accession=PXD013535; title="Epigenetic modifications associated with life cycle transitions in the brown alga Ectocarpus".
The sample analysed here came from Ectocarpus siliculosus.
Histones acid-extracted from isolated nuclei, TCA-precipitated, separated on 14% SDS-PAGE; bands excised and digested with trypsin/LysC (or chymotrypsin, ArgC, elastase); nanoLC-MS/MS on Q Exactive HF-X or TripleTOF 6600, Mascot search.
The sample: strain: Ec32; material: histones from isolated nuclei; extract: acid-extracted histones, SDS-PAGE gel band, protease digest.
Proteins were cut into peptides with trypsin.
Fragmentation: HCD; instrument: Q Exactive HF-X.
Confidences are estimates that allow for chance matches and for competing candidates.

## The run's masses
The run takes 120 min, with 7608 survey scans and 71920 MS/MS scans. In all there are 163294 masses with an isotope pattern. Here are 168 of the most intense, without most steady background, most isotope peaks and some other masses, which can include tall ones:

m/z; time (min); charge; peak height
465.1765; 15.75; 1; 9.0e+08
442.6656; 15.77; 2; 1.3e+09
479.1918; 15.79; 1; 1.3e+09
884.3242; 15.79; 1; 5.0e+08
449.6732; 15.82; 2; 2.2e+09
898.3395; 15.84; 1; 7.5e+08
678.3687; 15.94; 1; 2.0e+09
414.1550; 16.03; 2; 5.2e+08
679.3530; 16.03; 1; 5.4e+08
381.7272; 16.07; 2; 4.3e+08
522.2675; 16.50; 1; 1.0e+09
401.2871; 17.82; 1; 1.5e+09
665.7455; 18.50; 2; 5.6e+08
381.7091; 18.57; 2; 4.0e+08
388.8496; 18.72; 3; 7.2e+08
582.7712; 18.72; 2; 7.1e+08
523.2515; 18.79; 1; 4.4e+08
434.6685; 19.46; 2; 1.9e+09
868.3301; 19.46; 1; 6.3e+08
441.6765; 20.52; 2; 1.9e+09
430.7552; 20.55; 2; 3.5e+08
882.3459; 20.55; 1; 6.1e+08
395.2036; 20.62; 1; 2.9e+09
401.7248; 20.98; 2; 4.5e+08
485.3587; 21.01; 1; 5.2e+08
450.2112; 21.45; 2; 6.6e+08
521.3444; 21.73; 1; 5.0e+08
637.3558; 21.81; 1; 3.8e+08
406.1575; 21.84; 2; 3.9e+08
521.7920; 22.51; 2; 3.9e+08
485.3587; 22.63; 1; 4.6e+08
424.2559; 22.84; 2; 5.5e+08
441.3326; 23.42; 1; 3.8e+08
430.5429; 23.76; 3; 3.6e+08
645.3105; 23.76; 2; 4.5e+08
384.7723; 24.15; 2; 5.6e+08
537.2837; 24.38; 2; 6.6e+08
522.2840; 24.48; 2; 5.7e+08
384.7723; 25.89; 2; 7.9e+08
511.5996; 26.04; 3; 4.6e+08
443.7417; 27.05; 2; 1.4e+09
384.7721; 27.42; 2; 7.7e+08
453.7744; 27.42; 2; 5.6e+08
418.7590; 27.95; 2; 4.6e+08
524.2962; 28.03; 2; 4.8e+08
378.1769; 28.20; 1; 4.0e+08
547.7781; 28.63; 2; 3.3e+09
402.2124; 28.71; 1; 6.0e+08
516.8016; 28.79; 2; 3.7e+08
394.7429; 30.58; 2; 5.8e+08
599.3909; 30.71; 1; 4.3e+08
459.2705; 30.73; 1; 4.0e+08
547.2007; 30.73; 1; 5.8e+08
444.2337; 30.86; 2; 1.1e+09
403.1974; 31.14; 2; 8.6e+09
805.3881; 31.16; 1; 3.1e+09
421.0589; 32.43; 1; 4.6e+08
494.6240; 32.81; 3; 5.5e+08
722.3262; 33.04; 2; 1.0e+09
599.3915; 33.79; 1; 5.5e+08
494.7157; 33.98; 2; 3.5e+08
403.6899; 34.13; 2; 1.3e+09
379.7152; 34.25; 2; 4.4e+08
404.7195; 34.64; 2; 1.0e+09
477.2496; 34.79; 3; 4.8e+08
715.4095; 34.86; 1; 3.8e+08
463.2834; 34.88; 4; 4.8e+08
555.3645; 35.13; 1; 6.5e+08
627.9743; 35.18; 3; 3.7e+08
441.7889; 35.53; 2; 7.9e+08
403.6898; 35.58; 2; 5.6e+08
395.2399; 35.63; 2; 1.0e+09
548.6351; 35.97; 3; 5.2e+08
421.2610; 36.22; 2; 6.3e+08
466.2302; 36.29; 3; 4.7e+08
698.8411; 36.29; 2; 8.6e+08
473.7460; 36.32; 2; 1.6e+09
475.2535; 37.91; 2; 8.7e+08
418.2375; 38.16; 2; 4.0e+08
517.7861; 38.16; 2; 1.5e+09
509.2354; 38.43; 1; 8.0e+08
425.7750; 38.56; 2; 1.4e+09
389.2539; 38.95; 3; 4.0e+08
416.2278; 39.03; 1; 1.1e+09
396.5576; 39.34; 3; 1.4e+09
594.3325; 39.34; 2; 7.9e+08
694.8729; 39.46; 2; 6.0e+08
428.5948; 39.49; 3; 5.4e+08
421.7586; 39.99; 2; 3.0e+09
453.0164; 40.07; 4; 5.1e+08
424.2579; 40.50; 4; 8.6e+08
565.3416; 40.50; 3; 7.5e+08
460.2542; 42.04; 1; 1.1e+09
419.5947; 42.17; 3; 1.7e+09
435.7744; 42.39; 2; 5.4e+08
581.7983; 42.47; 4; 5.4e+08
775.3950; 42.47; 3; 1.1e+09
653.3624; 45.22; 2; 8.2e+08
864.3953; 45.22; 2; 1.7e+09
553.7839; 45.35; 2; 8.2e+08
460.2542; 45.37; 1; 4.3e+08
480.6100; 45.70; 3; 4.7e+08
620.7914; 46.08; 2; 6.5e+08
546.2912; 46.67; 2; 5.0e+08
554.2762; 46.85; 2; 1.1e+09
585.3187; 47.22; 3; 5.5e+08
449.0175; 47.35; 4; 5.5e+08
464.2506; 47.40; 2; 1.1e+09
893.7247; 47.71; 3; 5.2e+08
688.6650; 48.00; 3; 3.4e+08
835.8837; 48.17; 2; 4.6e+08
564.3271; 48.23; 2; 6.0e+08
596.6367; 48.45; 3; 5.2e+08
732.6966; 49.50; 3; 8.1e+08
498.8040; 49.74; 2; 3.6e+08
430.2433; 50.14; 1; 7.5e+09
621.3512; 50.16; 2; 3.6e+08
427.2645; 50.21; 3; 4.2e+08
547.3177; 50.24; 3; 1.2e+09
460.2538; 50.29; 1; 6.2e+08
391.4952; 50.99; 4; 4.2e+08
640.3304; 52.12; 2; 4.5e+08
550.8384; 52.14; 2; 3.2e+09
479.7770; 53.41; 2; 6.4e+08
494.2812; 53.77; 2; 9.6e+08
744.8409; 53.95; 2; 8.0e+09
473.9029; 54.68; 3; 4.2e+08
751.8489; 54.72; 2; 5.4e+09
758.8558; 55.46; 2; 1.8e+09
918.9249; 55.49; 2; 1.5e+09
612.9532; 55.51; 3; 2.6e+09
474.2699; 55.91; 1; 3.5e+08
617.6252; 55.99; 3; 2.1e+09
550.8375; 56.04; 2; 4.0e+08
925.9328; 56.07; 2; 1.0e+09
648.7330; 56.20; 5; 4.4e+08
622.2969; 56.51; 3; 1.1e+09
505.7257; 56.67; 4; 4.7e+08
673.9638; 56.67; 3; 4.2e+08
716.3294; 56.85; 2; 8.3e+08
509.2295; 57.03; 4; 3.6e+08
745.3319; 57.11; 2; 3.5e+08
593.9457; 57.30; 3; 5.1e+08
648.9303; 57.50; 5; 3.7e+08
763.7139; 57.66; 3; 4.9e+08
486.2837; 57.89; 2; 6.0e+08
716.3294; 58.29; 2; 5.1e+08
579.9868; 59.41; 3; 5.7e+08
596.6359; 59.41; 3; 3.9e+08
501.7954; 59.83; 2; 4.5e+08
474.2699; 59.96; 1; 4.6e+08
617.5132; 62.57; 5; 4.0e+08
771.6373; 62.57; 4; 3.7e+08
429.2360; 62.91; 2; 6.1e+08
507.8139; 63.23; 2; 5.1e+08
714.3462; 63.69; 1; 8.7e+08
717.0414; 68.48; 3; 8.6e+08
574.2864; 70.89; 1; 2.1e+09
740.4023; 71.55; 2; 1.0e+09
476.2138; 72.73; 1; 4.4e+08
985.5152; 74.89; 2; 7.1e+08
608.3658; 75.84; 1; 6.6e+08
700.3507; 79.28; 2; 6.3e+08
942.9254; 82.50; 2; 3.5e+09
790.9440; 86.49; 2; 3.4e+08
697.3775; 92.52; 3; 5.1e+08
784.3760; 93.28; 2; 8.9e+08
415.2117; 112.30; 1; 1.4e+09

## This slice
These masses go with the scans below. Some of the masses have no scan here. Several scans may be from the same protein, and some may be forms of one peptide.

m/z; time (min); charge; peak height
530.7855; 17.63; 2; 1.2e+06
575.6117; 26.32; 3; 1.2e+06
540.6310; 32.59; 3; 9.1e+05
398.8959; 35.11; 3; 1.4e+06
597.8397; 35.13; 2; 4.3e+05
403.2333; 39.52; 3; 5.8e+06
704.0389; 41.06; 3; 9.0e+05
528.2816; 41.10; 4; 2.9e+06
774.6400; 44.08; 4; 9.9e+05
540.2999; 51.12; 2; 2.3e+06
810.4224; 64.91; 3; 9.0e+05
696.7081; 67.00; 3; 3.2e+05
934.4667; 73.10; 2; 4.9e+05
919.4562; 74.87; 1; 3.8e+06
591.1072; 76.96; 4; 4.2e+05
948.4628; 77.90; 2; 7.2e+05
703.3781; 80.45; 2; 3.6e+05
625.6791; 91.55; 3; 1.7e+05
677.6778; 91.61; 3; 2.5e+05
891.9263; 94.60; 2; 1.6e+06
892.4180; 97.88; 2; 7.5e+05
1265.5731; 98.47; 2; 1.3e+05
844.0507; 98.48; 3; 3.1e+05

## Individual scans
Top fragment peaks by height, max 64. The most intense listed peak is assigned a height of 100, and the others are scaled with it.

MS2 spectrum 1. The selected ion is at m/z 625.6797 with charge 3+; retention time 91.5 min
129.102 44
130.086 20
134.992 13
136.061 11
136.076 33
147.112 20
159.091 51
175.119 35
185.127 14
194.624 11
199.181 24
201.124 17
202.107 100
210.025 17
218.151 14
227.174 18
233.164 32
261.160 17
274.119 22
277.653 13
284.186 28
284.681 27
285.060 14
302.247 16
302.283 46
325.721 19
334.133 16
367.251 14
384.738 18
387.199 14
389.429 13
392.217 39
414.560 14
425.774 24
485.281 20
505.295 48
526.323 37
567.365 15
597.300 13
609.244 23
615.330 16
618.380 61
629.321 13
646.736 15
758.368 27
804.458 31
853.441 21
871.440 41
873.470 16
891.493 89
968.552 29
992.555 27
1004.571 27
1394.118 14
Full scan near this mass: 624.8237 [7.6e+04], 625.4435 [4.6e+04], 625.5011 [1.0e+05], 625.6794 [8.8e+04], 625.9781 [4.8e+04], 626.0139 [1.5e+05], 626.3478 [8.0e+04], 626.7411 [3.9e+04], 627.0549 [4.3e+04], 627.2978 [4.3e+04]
Marked peaks: {"129.102": "y1-H2O", "130.086": "y1-NH3", "147.112": "y1", "159.091": "imm(W)", "201.124": "y2-NH3", "218.151": "y2", "387.199": "int(ISW)", "392.217": "y4", "505.295": "y5", "618.380": "y6", "629.321": "b6", "758.368": "b7", "804.458": "y7", "853.441": "b8-H2O", "871.440": "b8", "873.470": "y8-H2O", "891.493": "y8", "1004.571": "y9"}
Peptide call: EKAQATELISWLLSSAK
P(correct): 99%
Source protein: Uncharacterized protein (Esi_0110_0042, D7FHR2)

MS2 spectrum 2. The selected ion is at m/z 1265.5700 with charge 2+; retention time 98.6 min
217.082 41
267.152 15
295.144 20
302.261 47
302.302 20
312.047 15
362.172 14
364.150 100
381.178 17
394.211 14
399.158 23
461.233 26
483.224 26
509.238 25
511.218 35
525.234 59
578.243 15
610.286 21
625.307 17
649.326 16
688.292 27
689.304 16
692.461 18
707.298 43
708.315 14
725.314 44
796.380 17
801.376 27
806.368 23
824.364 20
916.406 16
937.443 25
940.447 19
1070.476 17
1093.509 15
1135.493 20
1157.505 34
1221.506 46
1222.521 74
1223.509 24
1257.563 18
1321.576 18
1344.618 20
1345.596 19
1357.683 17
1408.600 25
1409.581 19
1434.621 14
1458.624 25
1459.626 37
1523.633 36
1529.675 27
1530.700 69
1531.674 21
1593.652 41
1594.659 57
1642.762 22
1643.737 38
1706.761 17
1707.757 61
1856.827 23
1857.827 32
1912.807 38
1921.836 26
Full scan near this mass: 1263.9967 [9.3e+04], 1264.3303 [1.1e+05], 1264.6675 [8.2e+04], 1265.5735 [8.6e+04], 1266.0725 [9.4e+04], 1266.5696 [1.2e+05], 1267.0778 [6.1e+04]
Marked peaks: {"217.082": "b2", "362.172": "int(FVD)", "364.150": "b3", "381.178": "y3", "394.211": "int(FFV)", "461.233": "y5-CH4SO", "483.224": "a4", "509.238": "int(FFVD)", "511.218": "b4", "525.234": "y5", "610.286": "b5", "688.292": "y6", "707.298": "b6-H2O", "725.314": "b6", "801.376": "y7", "806.368": "b7-H2O", "916.406": "y8", "1070.476": "y10-CH4SO", "1157.505": "y11-CH4SO", "1221.506": "y11", "1529.675": "y15-CH4SO", "1642.762": "y16-CH4SO", "1706.761": "y16"}
Peptide call: SEFFVDVLADSVSAM(+15.99)DLYGSSM(+15.99)K
P(correct): 99%
Source protein: Uncharacterized protein (Esi_0019_0008, D8LH43)

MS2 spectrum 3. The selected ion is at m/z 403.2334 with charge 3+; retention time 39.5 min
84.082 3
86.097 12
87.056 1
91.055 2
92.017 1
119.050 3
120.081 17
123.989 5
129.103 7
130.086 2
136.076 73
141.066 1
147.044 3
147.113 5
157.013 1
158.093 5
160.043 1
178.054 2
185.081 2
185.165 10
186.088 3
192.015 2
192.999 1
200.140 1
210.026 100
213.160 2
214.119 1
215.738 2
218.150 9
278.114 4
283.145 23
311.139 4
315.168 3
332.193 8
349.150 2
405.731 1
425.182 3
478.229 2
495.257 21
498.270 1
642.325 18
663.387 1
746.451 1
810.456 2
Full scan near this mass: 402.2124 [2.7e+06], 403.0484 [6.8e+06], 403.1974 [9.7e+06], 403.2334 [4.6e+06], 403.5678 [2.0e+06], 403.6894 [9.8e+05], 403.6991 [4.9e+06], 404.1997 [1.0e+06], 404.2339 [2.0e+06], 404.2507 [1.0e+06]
Marked peaks: {"84.082": "imm(K-NH3)", "86.097": "imm(L/I)", "87.056": "imm(N)", "120.081": "imm(F)", "129.103": "y1-H2O", "130.086": "y1-NH3", "147.113": "y1", "185.165": "a2", "213.160": "b2", "332.193": "y5 2+", "405.731": "y6 2+", "498.270": "y8 2+", "663.387": "y5", "746.451": "y6-CH4SO", "810.456": "y6"}
Peptide call: LVNAFQM(+15.99)LKK
P(correct): 90%
Source protein: Uncharacterized protein (Esi_0019_0008, D8LH43)

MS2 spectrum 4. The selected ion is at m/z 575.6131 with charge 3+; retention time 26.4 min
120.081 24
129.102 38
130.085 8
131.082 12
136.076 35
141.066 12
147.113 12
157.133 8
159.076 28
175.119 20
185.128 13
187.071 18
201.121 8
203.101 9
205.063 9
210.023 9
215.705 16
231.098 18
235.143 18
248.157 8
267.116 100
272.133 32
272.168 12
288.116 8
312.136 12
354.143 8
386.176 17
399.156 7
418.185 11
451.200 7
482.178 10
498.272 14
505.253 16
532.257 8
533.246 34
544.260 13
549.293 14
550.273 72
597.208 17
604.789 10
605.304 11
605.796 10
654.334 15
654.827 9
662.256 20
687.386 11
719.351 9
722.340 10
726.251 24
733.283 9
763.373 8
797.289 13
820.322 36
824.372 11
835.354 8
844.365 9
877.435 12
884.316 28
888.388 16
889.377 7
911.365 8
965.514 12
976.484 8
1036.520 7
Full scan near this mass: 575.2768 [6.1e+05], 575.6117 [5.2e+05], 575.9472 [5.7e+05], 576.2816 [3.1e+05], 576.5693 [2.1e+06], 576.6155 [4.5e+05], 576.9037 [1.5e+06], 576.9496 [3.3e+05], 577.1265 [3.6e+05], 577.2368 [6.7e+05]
Marked peaks: no assignments
Peptide call: unidentified

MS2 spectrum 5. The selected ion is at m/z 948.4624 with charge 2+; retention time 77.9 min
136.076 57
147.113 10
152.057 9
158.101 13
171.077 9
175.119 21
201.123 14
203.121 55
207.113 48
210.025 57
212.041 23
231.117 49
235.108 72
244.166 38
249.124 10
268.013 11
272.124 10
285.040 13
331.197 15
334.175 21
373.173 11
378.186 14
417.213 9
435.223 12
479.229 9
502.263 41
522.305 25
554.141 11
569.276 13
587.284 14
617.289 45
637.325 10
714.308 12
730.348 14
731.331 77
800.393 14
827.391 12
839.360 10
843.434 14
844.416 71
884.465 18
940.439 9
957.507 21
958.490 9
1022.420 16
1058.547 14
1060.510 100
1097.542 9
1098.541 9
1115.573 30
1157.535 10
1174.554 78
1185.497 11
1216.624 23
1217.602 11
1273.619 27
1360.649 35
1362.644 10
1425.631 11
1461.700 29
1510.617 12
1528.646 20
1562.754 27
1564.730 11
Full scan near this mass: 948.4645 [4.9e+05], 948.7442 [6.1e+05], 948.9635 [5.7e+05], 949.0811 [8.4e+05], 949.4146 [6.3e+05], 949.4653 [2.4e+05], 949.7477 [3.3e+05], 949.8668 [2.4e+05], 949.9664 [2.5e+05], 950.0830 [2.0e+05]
Marked peaks: {"136.076": "imm(Y)", "175.119": "y1", "207.113": "a2", "235.108": "b2", "334.175": "b3", "417.213": "b4-H2O", "435.223": "b4", "522.305": "y4", "637.325": "y5", "800.393": "y6", "1060.510": "y8", "1157.535": "y9-NH3", "1174.554": "y9", "1273.619": "y10", "1360.649": "y11", "1461.700": "y12", "1562.754": "y13"}
Peptide call: SFVTTSVNPYYDSFIR
P(correct): 99%
Source protein: leucine--tRNA ligase (LEURS, D7FTL8)

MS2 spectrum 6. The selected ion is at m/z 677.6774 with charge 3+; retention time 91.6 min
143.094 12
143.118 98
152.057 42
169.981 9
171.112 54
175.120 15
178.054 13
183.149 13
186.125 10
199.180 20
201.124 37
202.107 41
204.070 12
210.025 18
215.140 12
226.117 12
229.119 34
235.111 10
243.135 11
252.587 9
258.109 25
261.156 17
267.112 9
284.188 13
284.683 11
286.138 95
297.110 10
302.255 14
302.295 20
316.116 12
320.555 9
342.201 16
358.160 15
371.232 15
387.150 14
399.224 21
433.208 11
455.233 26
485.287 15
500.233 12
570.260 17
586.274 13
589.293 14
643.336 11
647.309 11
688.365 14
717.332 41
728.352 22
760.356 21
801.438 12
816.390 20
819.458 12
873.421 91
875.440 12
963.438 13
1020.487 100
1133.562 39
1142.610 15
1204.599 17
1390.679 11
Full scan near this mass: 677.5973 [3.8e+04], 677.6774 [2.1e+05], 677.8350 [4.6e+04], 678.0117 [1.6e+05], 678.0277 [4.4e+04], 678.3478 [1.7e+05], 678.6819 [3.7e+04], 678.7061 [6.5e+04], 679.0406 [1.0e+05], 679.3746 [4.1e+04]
Marked peaks: {"143.118": "a2", "171.112": "b2", "201.124": "int(DL-CO)", "215.140": "int(LE-CO)", "229.119": "int(DL)", "243.135": "int(LE)", "258.109": "int(DAA)", "261.156": "y3", "286.138": "b3", "316.116": "int(EDA)", "342.201": "int(DLL)", "358.160": "int(LED)", "387.150": "int(EDAA)", "399.224": "b4", "455.233": "y5", "570.260": "y6", "717.332": "y7", "760.356": "y15 2+", "816.390": "y8", "873.421": "y9", "1020.487": "y10", "1133.562": "y11", "1204.599": "y12", "1390.679": "y14"}
Peptide call: AVDLLEDAALFGVFDGHGGK
P(correct): 99%
Source protein: Chain A, Crystal Structure Of Anopheles Gambiae SerTHR PHOSPHATASE Complexed With Zn2 (Esi_0231_0027, D7FSC8)

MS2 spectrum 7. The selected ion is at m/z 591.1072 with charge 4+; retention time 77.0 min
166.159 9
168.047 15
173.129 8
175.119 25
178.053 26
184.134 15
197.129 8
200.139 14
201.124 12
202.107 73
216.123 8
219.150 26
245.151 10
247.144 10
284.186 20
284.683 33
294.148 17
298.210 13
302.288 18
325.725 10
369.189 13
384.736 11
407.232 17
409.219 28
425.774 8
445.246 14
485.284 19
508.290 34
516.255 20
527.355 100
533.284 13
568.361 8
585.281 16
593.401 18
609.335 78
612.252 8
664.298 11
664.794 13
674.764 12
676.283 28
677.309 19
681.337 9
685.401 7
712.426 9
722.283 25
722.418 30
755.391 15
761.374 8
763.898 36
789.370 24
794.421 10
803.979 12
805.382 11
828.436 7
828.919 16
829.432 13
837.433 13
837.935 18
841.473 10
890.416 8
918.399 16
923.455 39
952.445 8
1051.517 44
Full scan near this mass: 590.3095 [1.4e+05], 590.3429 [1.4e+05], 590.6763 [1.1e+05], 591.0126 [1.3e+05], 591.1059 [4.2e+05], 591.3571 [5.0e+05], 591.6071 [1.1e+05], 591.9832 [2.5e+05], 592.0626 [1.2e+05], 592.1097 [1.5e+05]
Marked peaks: no assignments
Peptide call: no reliable match
Some peaks fit a peptide that may have been co-isolated: VFYRDIEQLTVYAR (3+, m/z 591.65): y1 175.119, b2 247.144, y3 409.219, y4 508.290, y5 609.335, b5 681.337, y6 722.418, b6 794.421, b8 1051.517

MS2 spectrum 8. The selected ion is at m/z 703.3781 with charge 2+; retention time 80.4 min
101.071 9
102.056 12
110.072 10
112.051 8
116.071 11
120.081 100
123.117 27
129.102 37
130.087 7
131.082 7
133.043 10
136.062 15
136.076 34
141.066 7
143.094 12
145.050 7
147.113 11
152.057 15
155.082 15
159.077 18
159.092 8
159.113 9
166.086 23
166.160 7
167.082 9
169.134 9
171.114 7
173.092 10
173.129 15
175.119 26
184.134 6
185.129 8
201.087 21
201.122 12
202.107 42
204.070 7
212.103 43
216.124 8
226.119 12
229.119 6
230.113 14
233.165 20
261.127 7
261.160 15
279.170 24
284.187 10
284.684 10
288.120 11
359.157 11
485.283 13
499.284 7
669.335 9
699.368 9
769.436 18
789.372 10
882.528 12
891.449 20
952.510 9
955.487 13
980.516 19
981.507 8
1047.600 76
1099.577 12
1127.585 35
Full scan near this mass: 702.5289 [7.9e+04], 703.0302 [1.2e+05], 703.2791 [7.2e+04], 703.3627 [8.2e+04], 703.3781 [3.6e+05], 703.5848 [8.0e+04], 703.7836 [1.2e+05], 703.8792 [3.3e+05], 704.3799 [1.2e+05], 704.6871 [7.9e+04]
Marked peaks: {"102.056": "imm(E)", "120.081": "imm(F)", "131.082": "a2", "141.066": "b2-H2O", "159.077": "b2", "166.086": "y1", "212.103": "b3-H2O", "230.113": "b3", "261.160": "y2-H2O", "279.170": "y2", "288.120": "int(SAE)", "359.157": "b4", "669.335": "b7", "980.516": "b10", "1047.600": "y9", "1127.585": "b11"}
Peptide call: ASAEPGRPTLFLF
P(correct): 99%
Source protein: leucine--tRNA ligase (LEURS, D7FTL8)

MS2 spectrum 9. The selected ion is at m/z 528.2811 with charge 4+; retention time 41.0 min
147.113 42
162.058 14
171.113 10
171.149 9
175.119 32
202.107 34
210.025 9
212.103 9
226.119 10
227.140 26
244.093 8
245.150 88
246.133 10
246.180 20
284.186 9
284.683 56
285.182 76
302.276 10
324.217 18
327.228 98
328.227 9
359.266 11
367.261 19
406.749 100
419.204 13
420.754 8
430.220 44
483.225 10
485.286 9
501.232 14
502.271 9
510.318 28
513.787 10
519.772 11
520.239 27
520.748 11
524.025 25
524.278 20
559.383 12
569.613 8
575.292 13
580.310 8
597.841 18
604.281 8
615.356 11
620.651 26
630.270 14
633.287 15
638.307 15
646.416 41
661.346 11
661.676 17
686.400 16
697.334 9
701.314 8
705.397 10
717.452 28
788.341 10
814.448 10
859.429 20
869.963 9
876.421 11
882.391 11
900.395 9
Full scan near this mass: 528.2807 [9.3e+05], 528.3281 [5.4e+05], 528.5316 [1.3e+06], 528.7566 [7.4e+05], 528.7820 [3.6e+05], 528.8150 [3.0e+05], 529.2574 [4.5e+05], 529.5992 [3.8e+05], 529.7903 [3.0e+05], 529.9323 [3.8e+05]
Marked peaks: {"147.113": "y1", "226.119": "b3-NH3", "244.093": "int(GGE)", "246.180": "y2", "359.266": "y3", "483.225": "b5-H2O", "501.232": "b5", "524.025": "precursor-NH3 4+", "524.278": "precursor-NH3 4+ isotope", "559.383": "y5", "580.310": "y16 3+", "597.841": "y11 2+", "630.270": "b6", "633.287": "b12 2+", "646.416": "y6", "661.346": "y19 3+", "661.676": "y19 3+ isotope", "697.334": "b13 2+", "701.314": "b7", "705.397": "y13 2+", "717.452": "y7", "788.341": "b8", "869.963": "y16 2+", "876.421": "b17 2+"}
Peptide call: KGGEEEASKAYDKASSILVK
P(correct): 99%
Source protein: Uncharacterized protein (Esi_0019_0008, D8LH43)
Likely also present: RFDANFMR (2+, m/z 528.76): y1 175.119, b3 419.204, b5 604.281, y5 638.307, b7 882.391

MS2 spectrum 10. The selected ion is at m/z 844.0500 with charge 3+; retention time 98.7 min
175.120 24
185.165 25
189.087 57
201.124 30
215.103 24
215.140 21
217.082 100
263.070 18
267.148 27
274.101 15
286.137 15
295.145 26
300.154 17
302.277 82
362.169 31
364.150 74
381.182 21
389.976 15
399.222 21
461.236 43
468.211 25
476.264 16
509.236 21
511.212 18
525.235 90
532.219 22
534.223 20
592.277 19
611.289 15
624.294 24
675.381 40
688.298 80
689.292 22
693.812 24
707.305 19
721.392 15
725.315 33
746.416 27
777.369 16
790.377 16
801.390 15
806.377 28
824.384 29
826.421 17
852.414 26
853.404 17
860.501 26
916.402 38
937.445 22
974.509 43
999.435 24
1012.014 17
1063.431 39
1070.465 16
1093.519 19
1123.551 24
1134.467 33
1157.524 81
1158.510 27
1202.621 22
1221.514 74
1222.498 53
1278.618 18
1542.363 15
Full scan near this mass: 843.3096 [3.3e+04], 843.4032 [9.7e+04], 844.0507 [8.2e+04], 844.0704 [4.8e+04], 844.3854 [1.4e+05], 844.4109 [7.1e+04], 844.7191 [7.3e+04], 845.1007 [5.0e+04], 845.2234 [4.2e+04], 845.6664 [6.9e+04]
Same neutral mass as scan 2, at another charge and at about the same time. The peaks in common include that scan's b4, b6, y3, y5, y6, y7, y8 and y11.
Marked peaks: {"189.087": "a2", "215.103": "int(VD)", "217.082": "b2", "263.070": "int(M(+15.99)D)", "267.148": "int(FF-CO)", "274.101": "int(ADS)", "295.145": "int(FF)", "300.154": "int(LAD)", "362.169": "int(FVD)", "364.150": "b3", "381.182": "y3", "399.222": "int(DVLA)", "461.236": "y5-CH4SO", "468.211": "y4", "509.236": "int(FFVD)", "511.212": "b4", "525.235": "y5", "532.219": "y9 2+", "592.277": "b5-H2O", "688.298": "y6", "707.305": "b6-H2O", "725.315": "b6", "801.390": "y7", "806.377": "b7-H2O", "824.384": "b7", "852.414": "y8-CH4SO", "916.402": "y8", "1063.431": "y9", "1123.551": "b10", "1134.467": "y10", "1157.524": "y21 2+", "1221.514": "y11"}
Peptide call: SEFFVDVLADSVSAM(+15.99)DLYGSSM(+15.99)K
P(correct): 99%
Source protein: Uncharacterized protein (Esi_0019_0008, D8LH43)

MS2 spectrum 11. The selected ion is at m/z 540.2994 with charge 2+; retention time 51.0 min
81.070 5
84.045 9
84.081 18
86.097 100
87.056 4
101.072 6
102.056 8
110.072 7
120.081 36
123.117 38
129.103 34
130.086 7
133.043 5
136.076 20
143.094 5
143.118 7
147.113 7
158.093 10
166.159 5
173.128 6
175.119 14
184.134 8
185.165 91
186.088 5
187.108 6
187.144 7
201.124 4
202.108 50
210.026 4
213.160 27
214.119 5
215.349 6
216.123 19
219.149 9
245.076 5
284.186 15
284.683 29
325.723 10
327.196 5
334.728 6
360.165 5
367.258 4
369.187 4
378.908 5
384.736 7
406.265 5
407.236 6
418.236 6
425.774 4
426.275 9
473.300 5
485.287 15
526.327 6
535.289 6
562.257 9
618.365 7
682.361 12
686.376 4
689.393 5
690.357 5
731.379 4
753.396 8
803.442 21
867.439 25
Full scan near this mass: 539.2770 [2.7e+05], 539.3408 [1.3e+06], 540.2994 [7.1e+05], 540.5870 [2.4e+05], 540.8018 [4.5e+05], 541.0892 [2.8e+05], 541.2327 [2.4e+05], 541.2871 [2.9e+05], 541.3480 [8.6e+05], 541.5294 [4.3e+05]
Against scan 3, this peptide measures about 128.09 Da lighter. The peaks in common include that scan's b2 and y1. Shifted by that mass: scan 3's y5 to 535.289 (y4 here), y6 to 682.361 (y5 here).
Marked peaks: {"84.045": "imm(Q-NH3)", "84.081": "imm(K-NH3)", "86.097": "imm(L/I)", "87.056": "imm(N)", "101.072": "imm(Q)", "120.081": "imm(F)", "129.103": "y1-H2O", "130.086": "y1-NH3", "147.113": "y1", "185.165": "a2", "213.160": "b2", "407.236": "y3", "535.289": "y4", "618.365": "y5-CH4SO", "682.361": "y5", "753.396": "y6", "803.442": "y7-CH4SO", "867.439": "y7"}
Peptide call: LVNAFQM(+15.99)LK
P(correct): 99%
Source protein: Uncharacterized protein (Esi_0019_0008, D8LH43)

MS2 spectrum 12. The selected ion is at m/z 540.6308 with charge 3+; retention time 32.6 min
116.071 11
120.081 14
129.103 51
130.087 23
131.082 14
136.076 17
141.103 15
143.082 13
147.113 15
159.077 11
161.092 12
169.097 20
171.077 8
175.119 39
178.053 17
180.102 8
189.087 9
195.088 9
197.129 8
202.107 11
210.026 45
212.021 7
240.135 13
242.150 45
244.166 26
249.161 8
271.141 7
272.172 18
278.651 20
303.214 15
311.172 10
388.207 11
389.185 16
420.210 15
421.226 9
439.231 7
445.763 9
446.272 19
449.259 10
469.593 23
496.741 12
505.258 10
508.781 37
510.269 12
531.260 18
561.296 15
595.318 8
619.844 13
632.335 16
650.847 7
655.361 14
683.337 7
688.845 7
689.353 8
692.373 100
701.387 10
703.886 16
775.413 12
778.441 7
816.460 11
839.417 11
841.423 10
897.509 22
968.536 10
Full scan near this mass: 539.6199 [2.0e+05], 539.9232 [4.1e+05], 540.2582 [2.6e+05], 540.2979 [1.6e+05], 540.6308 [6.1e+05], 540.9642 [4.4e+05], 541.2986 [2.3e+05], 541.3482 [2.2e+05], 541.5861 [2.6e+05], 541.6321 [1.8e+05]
Marked peaks: {"129.103": "y1-H2O", "130.087": "y1-NH3", "147.113": "y1", "244.166": "y2", "311.172": "b4", "449.259": "y8 2+", "469.593": "y14 3+", "619.844": "y12 2+", "655.361": "y13 2+", "701.387": "y6", "703.886": "y14 2+", "897.509": "y8", "968.536": "y9"}
Peptide call: GGVPAAAQAPVAKEEPK
P(correct): 99%
Source protein: leucine--tRNA ligase (LEURS, D7FTL8)

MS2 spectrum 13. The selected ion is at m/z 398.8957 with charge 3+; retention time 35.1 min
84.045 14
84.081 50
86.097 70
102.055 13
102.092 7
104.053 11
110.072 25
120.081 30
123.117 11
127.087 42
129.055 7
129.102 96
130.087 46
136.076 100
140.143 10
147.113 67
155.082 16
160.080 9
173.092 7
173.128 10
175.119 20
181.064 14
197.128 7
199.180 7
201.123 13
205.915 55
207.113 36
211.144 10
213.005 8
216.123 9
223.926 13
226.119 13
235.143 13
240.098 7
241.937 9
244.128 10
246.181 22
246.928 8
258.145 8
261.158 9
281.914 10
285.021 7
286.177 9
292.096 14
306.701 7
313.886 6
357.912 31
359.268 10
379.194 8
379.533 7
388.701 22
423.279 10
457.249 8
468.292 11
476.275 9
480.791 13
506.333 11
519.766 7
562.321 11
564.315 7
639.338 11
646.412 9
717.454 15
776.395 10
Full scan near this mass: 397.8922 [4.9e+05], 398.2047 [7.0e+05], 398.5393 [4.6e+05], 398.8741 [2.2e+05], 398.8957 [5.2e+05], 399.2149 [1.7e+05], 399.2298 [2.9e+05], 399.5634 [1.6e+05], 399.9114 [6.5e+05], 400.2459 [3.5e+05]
Relative to scan 9, the neutral mass is about 915.43 Da lighter. Shared peaks include that scan's y1, y2, y3, y6 and y7.
Marked peaks: {"84.081": "imm(K-NH3)", "86.097": "imm(L/I)", "129.102": "y1-H2O", "130.087": "y1-NH3", "136.076": "imm(Y)", "147.113": "y1", "207.113": "a2", "246.181": "y2", "359.268": "y3", "423.279": "y8 2+", "480.791": "y9 2+", "562.321": "y10 2+", "646.412": "y6", "717.454": "y7"}
Peptide call: AYDKASSILVK
P(correct): 99%
Source protein: Uncharacterized protein (Esi_0019_0008, D8LH43)

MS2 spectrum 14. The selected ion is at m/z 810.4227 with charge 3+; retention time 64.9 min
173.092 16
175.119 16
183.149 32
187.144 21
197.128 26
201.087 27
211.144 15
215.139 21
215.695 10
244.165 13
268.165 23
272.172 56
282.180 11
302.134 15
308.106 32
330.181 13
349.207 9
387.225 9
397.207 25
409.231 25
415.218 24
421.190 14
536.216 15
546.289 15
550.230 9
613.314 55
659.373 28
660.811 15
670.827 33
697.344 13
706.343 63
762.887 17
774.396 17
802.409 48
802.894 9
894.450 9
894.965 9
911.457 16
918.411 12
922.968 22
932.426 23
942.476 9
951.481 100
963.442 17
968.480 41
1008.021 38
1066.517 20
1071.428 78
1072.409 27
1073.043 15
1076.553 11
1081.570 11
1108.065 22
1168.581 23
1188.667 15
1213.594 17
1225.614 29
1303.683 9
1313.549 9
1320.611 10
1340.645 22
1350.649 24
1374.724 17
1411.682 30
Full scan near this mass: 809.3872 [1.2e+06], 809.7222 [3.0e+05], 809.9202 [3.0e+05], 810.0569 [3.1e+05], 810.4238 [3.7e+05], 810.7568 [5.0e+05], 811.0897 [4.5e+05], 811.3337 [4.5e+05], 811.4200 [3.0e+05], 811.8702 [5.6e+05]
Marked peaks: {"187.144": "a2", "197.128": "b2-H2O", "215.139": "b2", "268.165": "b3-H2O", "302.134": "int(TAE)", "349.207": "y3", "387.225": "a4", "397.207": "b4-H2O", "415.218": "b4", "894.450": "y16 2+", "911.457": "b18-NH3 2+", "922.968": "y17 2+", "942.476": "y18-H2O 2+", "951.481": "y18 2+", "1008.021": "y19 2+", "1108.065": "y21 2+", "1188.667": "y10", "1303.683": "y11", "1374.724": "y12"}
Peptide call: LTAELGGGNEIADLEAQRIETTK
P(correct): 90%
Source protein: Uncharacterized protein (Esi_0171_0030, D7FMV7)

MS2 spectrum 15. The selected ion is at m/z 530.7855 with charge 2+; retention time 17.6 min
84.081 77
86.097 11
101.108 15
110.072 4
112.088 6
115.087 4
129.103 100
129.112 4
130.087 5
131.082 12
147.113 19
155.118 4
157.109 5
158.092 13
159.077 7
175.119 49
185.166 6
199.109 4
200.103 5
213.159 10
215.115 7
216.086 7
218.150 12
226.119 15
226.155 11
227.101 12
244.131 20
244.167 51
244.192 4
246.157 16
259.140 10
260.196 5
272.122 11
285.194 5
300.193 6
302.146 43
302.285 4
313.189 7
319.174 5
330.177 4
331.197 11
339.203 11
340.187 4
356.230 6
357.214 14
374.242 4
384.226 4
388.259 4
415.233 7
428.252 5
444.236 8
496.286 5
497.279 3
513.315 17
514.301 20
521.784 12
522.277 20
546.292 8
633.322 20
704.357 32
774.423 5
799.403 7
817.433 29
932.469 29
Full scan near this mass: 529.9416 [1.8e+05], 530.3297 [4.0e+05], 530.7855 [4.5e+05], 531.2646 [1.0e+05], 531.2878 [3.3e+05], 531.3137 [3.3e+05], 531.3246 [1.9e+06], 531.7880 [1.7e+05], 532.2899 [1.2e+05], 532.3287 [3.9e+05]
Marked peaks: {"84.081": "imm(K-NH3)", "86.097": "imm(L/I)", "101.108": "a1", "129.103": "y1-H2O", "130.087": "y1-NH3", "131.082": "int(AS-CO)", "147.113": "y1", "159.077": "int(AS)", "226.119": "b2-H2O", "226.155": "y2-H2O", "227.101": "b2-NH3", "244.131": "b2", "244.167": "y2", "313.189": "y3-H2O", "330.177": "b7 2+", "331.197": "y3", "339.203": "b3-H2O", "340.187": "b3-NH3", "357.214": "b3", "384.226": "y4-H2O", "428.252": "b4", "497.279": "b5-H2O", "521.784": "precursor-H2O 2+", "522.277": "precursor-NH3 2+", "546.292": "y6", "633.322": "y7", "704.357": "y8", "799.403": "b9-H2O", "817.433": "y9", "932.469": "y10"}
Peptide call: KDIASGSASPK
P(correct): 99%
Source protein: Uncharacterized protein (Esi_0019_0008, D8LH43)

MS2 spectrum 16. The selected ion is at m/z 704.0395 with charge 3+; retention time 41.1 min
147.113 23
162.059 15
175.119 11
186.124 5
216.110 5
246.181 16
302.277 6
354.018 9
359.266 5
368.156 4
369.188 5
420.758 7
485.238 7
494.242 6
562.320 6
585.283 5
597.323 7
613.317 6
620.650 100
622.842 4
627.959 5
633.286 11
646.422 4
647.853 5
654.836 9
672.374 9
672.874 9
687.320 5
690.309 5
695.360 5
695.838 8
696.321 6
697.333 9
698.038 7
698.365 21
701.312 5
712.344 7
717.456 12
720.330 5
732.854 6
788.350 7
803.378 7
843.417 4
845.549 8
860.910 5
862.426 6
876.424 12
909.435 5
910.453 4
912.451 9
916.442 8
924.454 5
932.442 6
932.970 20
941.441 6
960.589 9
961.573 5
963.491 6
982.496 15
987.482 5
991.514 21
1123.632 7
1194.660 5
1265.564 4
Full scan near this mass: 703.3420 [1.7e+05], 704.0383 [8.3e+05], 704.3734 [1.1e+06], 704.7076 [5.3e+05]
The same neutral mass as scan 9, in a different charge state and at about the same time. Recurring here: scan 9's b12 2+, b13 2+, b17 2+, y1, y2, y3, y6 and y7.
Marked peaks: {"147.113": "y1", "186.124": "b2", "246.181": "y2", "359.266": "y3", "485.238": "b10-H2O 2+", "494.242": "b10 2+", "562.320": "y10 2+", "633.286": "b12 2+", "646.422": "y6", "697.333": "b13 2+", "698.038": "precursor-H2O 3+", "698.365": "precursor-NH3 3+", "701.312": "b7", "717.456": "y7", "732.854": "b14 2+", "788.350": "b8", "845.549": "y8", "876.424": "b17 2+", "916.442": "b9", "924.454": "b18-NH3 2+", "932.970": "b18 2+", "960.589": "y9", "982.496": "b19 2+", "987.482": "b10", "991.514": "y19 2+", "1123.632": "y10", "1194.660": "y11", "1265.564": "b12"}
Peptide call: KGGEEEASKAYDKASSILVK
P(correct): 99%
Source protein: Uncharacterized protein (Esi_0019_0008, D8LH43)

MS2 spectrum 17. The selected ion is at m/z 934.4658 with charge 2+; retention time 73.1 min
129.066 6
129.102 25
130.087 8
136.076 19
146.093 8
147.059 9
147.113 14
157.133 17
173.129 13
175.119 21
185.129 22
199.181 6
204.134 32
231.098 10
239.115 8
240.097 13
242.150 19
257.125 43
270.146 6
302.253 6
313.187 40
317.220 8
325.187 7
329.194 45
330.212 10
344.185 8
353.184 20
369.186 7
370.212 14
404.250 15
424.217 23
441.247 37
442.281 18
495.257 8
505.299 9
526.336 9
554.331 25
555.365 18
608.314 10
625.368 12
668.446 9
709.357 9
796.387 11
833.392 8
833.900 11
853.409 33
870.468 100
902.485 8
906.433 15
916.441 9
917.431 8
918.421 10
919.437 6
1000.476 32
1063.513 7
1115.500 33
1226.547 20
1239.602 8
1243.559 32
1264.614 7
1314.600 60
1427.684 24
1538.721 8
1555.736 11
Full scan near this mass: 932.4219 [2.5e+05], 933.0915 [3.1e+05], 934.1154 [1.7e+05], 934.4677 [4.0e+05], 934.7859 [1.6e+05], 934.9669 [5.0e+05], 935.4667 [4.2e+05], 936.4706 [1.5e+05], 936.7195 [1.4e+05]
Marked peaks: {"129.102": "y1-H2O", "130.087": "y1-NH3", "147.113": "y1", "157.133": "a2", "185.129": "b2", "204.134": "y2", "242.150": "int(LQ)", "257.125": "int(QQ)", "313.187": "b3", "317.220": "y3", "404.250": "y4", "424.217": "b4-NH3", "441.247": "b4", "505.299": "y5", "526.336": "a5", "554.331": "b5", "608.314": "y6", "625.368": "b6", "709.357": "y7", "796.387": "y8", "833.392": "y16-H2O 2+", "833.900": "y16-NH3 2+", "853.409": "y9", "1000.476": "y10", "1115.500": "y11", "1226.547": "y12-NH3", "1243.559": "y12", "1314.600": "y13", "1427.684": "y14", "1538.721": "y15-NH3", "1555.736": "y15"}
Peptide call: ALQQLAQDFGSTCTSIGK
P(correct): 99%
Source protein: Uncharacterized protein (Esi_0019_0008, D8LH43)

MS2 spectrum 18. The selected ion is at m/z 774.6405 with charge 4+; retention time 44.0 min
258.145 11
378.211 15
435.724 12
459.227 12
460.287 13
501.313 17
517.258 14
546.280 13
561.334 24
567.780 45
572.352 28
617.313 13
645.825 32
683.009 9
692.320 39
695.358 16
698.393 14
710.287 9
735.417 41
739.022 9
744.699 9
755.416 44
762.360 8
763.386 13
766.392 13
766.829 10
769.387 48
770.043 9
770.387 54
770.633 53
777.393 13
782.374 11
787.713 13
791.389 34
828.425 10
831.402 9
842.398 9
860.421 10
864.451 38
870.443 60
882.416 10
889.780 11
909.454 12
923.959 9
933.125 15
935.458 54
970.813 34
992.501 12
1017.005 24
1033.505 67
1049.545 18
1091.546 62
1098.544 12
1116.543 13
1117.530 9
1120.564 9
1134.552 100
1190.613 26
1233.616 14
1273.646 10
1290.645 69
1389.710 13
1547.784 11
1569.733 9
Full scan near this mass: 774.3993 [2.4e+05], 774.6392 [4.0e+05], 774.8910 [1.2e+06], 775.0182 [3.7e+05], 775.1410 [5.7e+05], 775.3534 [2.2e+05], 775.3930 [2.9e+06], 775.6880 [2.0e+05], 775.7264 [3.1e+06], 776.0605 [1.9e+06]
Marked peaks: no assignments
Peptide call: unknown
Some peaks fit a peptide that may have been co-isolated: KYSQGNVSAVGVTYDGHTALTR (3+, m/z 775.39): y4 460.287, y5 561.334, y6 698.393, y7 755.416, b7 777.393, y8 870.443, b9 935.458, y9 1033.505, b11 1091.546, y10 1134.552, b12 1190.613, y11 1233.616, y12 1290.645, y13 1389.710, y15 1547.784

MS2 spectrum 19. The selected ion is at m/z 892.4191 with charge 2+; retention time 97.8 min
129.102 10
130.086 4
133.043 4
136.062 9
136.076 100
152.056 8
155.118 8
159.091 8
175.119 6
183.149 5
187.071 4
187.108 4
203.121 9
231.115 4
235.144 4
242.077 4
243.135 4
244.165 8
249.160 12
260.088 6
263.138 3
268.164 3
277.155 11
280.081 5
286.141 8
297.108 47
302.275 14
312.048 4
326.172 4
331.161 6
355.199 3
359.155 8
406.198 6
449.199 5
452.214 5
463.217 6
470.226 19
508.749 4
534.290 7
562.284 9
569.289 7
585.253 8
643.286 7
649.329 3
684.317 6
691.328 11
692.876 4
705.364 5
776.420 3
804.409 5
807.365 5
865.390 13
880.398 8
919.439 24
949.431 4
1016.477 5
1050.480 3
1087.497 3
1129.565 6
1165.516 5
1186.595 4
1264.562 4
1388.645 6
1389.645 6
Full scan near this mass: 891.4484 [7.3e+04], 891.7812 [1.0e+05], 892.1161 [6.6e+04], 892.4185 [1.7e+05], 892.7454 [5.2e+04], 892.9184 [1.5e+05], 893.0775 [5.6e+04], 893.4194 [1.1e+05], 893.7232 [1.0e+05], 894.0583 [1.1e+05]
Marked peaks: {"136.076": "imm(Y)", "187.071": "int(EG)", "235.144": "int(VY-CO)", "242.077": "int(GSD-H2O)", "243.135": "int(LE)", "249.160": "a2", "260.088": "int(GSD)", "263.138": "int(VY)", "268.164": "int(PLG)", "277.155": "b2", "280.081": "y2-NH3", "286.141": "int(EGV)", "297.108": "y2", "326.172": "int(LDP)", "355.199": "int(PLGS)", "359.155": "int(GSDV)", "406.198": "b3", "463.217": "b4", "470.226": "int(PLGSD)", "534.290": "a5", "562.284": "b5", "569.289": "int(PLGSDV)", "691.328": "b6", "776.420": "a7", "804.409": "b7", "865.390": "y8", "919.439": "b8", "1016.477": "b9", "1129.565": "b10", "1186.595": "b11", "1388.645": "b13", "1389.645": "b13 isotope"}
Peptide call: YLEGVELDPLGSDVYN(+0.98)
P(correct): 95%
Source protein: Uncharacterized protein (Esi_0019_0008, D8LH43)

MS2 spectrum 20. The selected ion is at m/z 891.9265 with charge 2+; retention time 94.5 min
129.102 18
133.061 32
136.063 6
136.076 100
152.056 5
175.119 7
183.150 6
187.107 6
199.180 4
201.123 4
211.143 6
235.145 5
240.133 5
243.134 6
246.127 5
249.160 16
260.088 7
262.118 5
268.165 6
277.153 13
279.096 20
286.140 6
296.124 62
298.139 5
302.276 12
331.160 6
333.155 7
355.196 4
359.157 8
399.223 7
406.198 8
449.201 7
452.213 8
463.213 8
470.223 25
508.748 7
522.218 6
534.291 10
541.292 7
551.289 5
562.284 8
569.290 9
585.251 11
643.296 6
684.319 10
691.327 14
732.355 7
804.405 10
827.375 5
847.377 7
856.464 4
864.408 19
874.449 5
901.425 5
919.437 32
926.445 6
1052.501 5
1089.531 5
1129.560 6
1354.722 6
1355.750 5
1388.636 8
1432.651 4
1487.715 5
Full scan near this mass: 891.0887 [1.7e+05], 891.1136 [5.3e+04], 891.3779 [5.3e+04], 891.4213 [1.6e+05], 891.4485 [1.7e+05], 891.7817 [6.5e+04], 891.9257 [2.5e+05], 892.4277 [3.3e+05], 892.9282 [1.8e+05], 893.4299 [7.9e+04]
Against scan 19, this peptide measures about 0.99 Da lighter. The peaks in common include that scan's b3, b4, b5, b6, b7, b8, b10 and b13. Shifted by that mass: scan 19's y2 to 296.124, y8 to 864.408.
Marked peaks: {"133.061": "y1", "136.076": "imm(Y)", "183.150": "int(PL-CO)", "211.143": "int(PL)", "243.134": "int(LE)", "249.160": "a2", "260.088": "int(GSD)", "268.165": "int(PLG)", "277.153": "b2", "279.096": "y2-NH3", "286.140": "int(EGV)", "296.124": "y2", "355.196": "int(PLGS)", "359.157": "int(GSDV)", "399.223": "int(LEGV)", "406.198": "b3", "463.213": "b4", "470.223": "int(PLGSD)", "534.291": "a5", "562.284": "b5", "569.290": "int(PLGSDV)", "691.327": "b6", "804.405": "b7", "847.377": "y8-NH3", "864.408": "y8", "901.425": "b8-H2O", "919.437": "b8", "1129.560": "b10", "1388.636": "b13", "1487.715": "b14"}
Peptide call: YLEGVELDPLGSDVYN
P(correct): 99%
Source protein: Uncharacterized protein (Esi_0019_0008, D8LH43)

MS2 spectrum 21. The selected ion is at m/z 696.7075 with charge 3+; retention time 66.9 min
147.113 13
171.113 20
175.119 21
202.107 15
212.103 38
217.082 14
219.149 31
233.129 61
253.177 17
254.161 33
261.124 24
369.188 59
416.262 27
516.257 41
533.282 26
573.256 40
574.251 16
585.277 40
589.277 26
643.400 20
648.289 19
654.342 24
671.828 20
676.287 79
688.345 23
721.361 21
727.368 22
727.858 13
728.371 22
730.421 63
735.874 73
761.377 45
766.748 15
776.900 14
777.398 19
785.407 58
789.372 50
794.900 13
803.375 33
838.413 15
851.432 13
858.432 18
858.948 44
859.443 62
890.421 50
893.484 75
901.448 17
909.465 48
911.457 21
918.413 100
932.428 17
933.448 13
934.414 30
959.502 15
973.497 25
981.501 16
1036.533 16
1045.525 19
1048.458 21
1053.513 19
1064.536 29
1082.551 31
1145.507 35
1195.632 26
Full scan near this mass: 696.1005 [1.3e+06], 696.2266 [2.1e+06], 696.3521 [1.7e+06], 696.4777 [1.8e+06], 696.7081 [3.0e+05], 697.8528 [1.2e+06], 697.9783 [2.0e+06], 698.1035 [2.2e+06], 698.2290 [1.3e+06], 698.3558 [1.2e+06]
Marked peaks: {"171.113": "b2", "175.119": "y1", "416.262": "y4", "730.421": "y7", "893.484": "y8", "959.502": "y17 2+", "981.501": "b9", "1064.536": "b10-H2O", "1082.551": "b10", "1195.632": "b11"}
Peptide call: AVEIRPEDATLYSNLAAVR
P(correct): 90%
Source protein: Activator of Hsp90 ATPase AHSA1-like N-terminal domain-containing protein (Esi_0021_0140, D7FQZ8)

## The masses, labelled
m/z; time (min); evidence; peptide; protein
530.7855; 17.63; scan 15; KDIASGSASPK; Uncharacterized protein (D8LH43)
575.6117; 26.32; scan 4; unlabelled; -
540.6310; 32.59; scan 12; GGVPAAAQAPVAKEEPK; LEURS
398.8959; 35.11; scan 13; AYDKASSILVK; Uncharacterized protein (D8LH43)
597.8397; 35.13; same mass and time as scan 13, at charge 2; AYDKASSILVK; Uncharacterized protein (D8LH43)
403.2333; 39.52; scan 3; LVNAFQM(+15.99)LKK; Uncharacterized protein (D8LH43)
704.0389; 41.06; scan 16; KGGEEEASKAYDKASSILVK; Uncharacterized protein (D8LH43)
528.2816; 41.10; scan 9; KGGEEEASKAYDKASSILVK; Uncharacterized protein (D8LH43)
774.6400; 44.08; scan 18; unlabelled; -
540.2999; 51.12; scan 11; LVNAFQM(+15.99)LK; Uncharacterized protein (D8LH43)
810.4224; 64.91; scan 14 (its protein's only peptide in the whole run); LTAELGGGNEIADLEAQRIETTK; Uncharacterized protein (D7FMV7) (rests on one peptide)
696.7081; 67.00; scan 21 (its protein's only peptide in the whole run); AVEIRPEDATLYSNLAAVR; Activator of Hsp90 ATPase AHSA1-like N-terminal domain-containing protein (D7FQZ8) (rests on one peptide)
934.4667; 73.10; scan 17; ALQQLAQDFGSTCTSIGK; Uncharacterized protein (D8LH43)
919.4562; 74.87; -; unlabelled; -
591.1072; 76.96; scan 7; unlabelled; -
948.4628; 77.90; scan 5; SFVTTSVNPYYDSFIR; LEURS
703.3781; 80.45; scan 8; ASAEPGRPTLFLF; LEURS
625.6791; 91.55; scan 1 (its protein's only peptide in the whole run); EKAQATELISWLLSSAK; Uncharacterized protein (D7FHR2) (rests on one peptide)
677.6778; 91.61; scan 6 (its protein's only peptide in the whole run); AVDLLEDAALFGVFDGHGGK; Chain A, Crystal Structure Of Anopheles Gambiae SerTHR PHOSPHATASE Complexed With Zn2 (D7FSC8) (rests on one peptide)
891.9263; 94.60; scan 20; YLEGVELDPLGSDVYN; Uncharacterized protein (D8LH43)
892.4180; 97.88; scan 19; YLEGVELDPLGSDVYN(+0.98); Uncharacterized protein (D8LH43)
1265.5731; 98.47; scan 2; SEFFVDVLADSVSAM(+15.99)DLYGSSM(+15.99)K; Uncharacterized protein (D8LH43)
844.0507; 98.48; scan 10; SEFFVDVLADSVSAM(+15.99)DLYGSSM(+15.99)K; Uncharacterized protein (D8LH43)

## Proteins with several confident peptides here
- Scans 2, 3, 9, 10, 11, 13, 15, 16, 17, 19 and 20: 8 peptides of Uncharacterized protein (Esi_0019_0008, D8LH43). These scans cover residues 140-182, 193-210 and 215-250 of its 250 residues.
- Scans 5, 8 and 12: 3 peptides of leucine--tRNA ligase (LEURS, D7FTL8). These scans cover residues 27-43, 248-263 and 1098-1110 of its 1110 residues.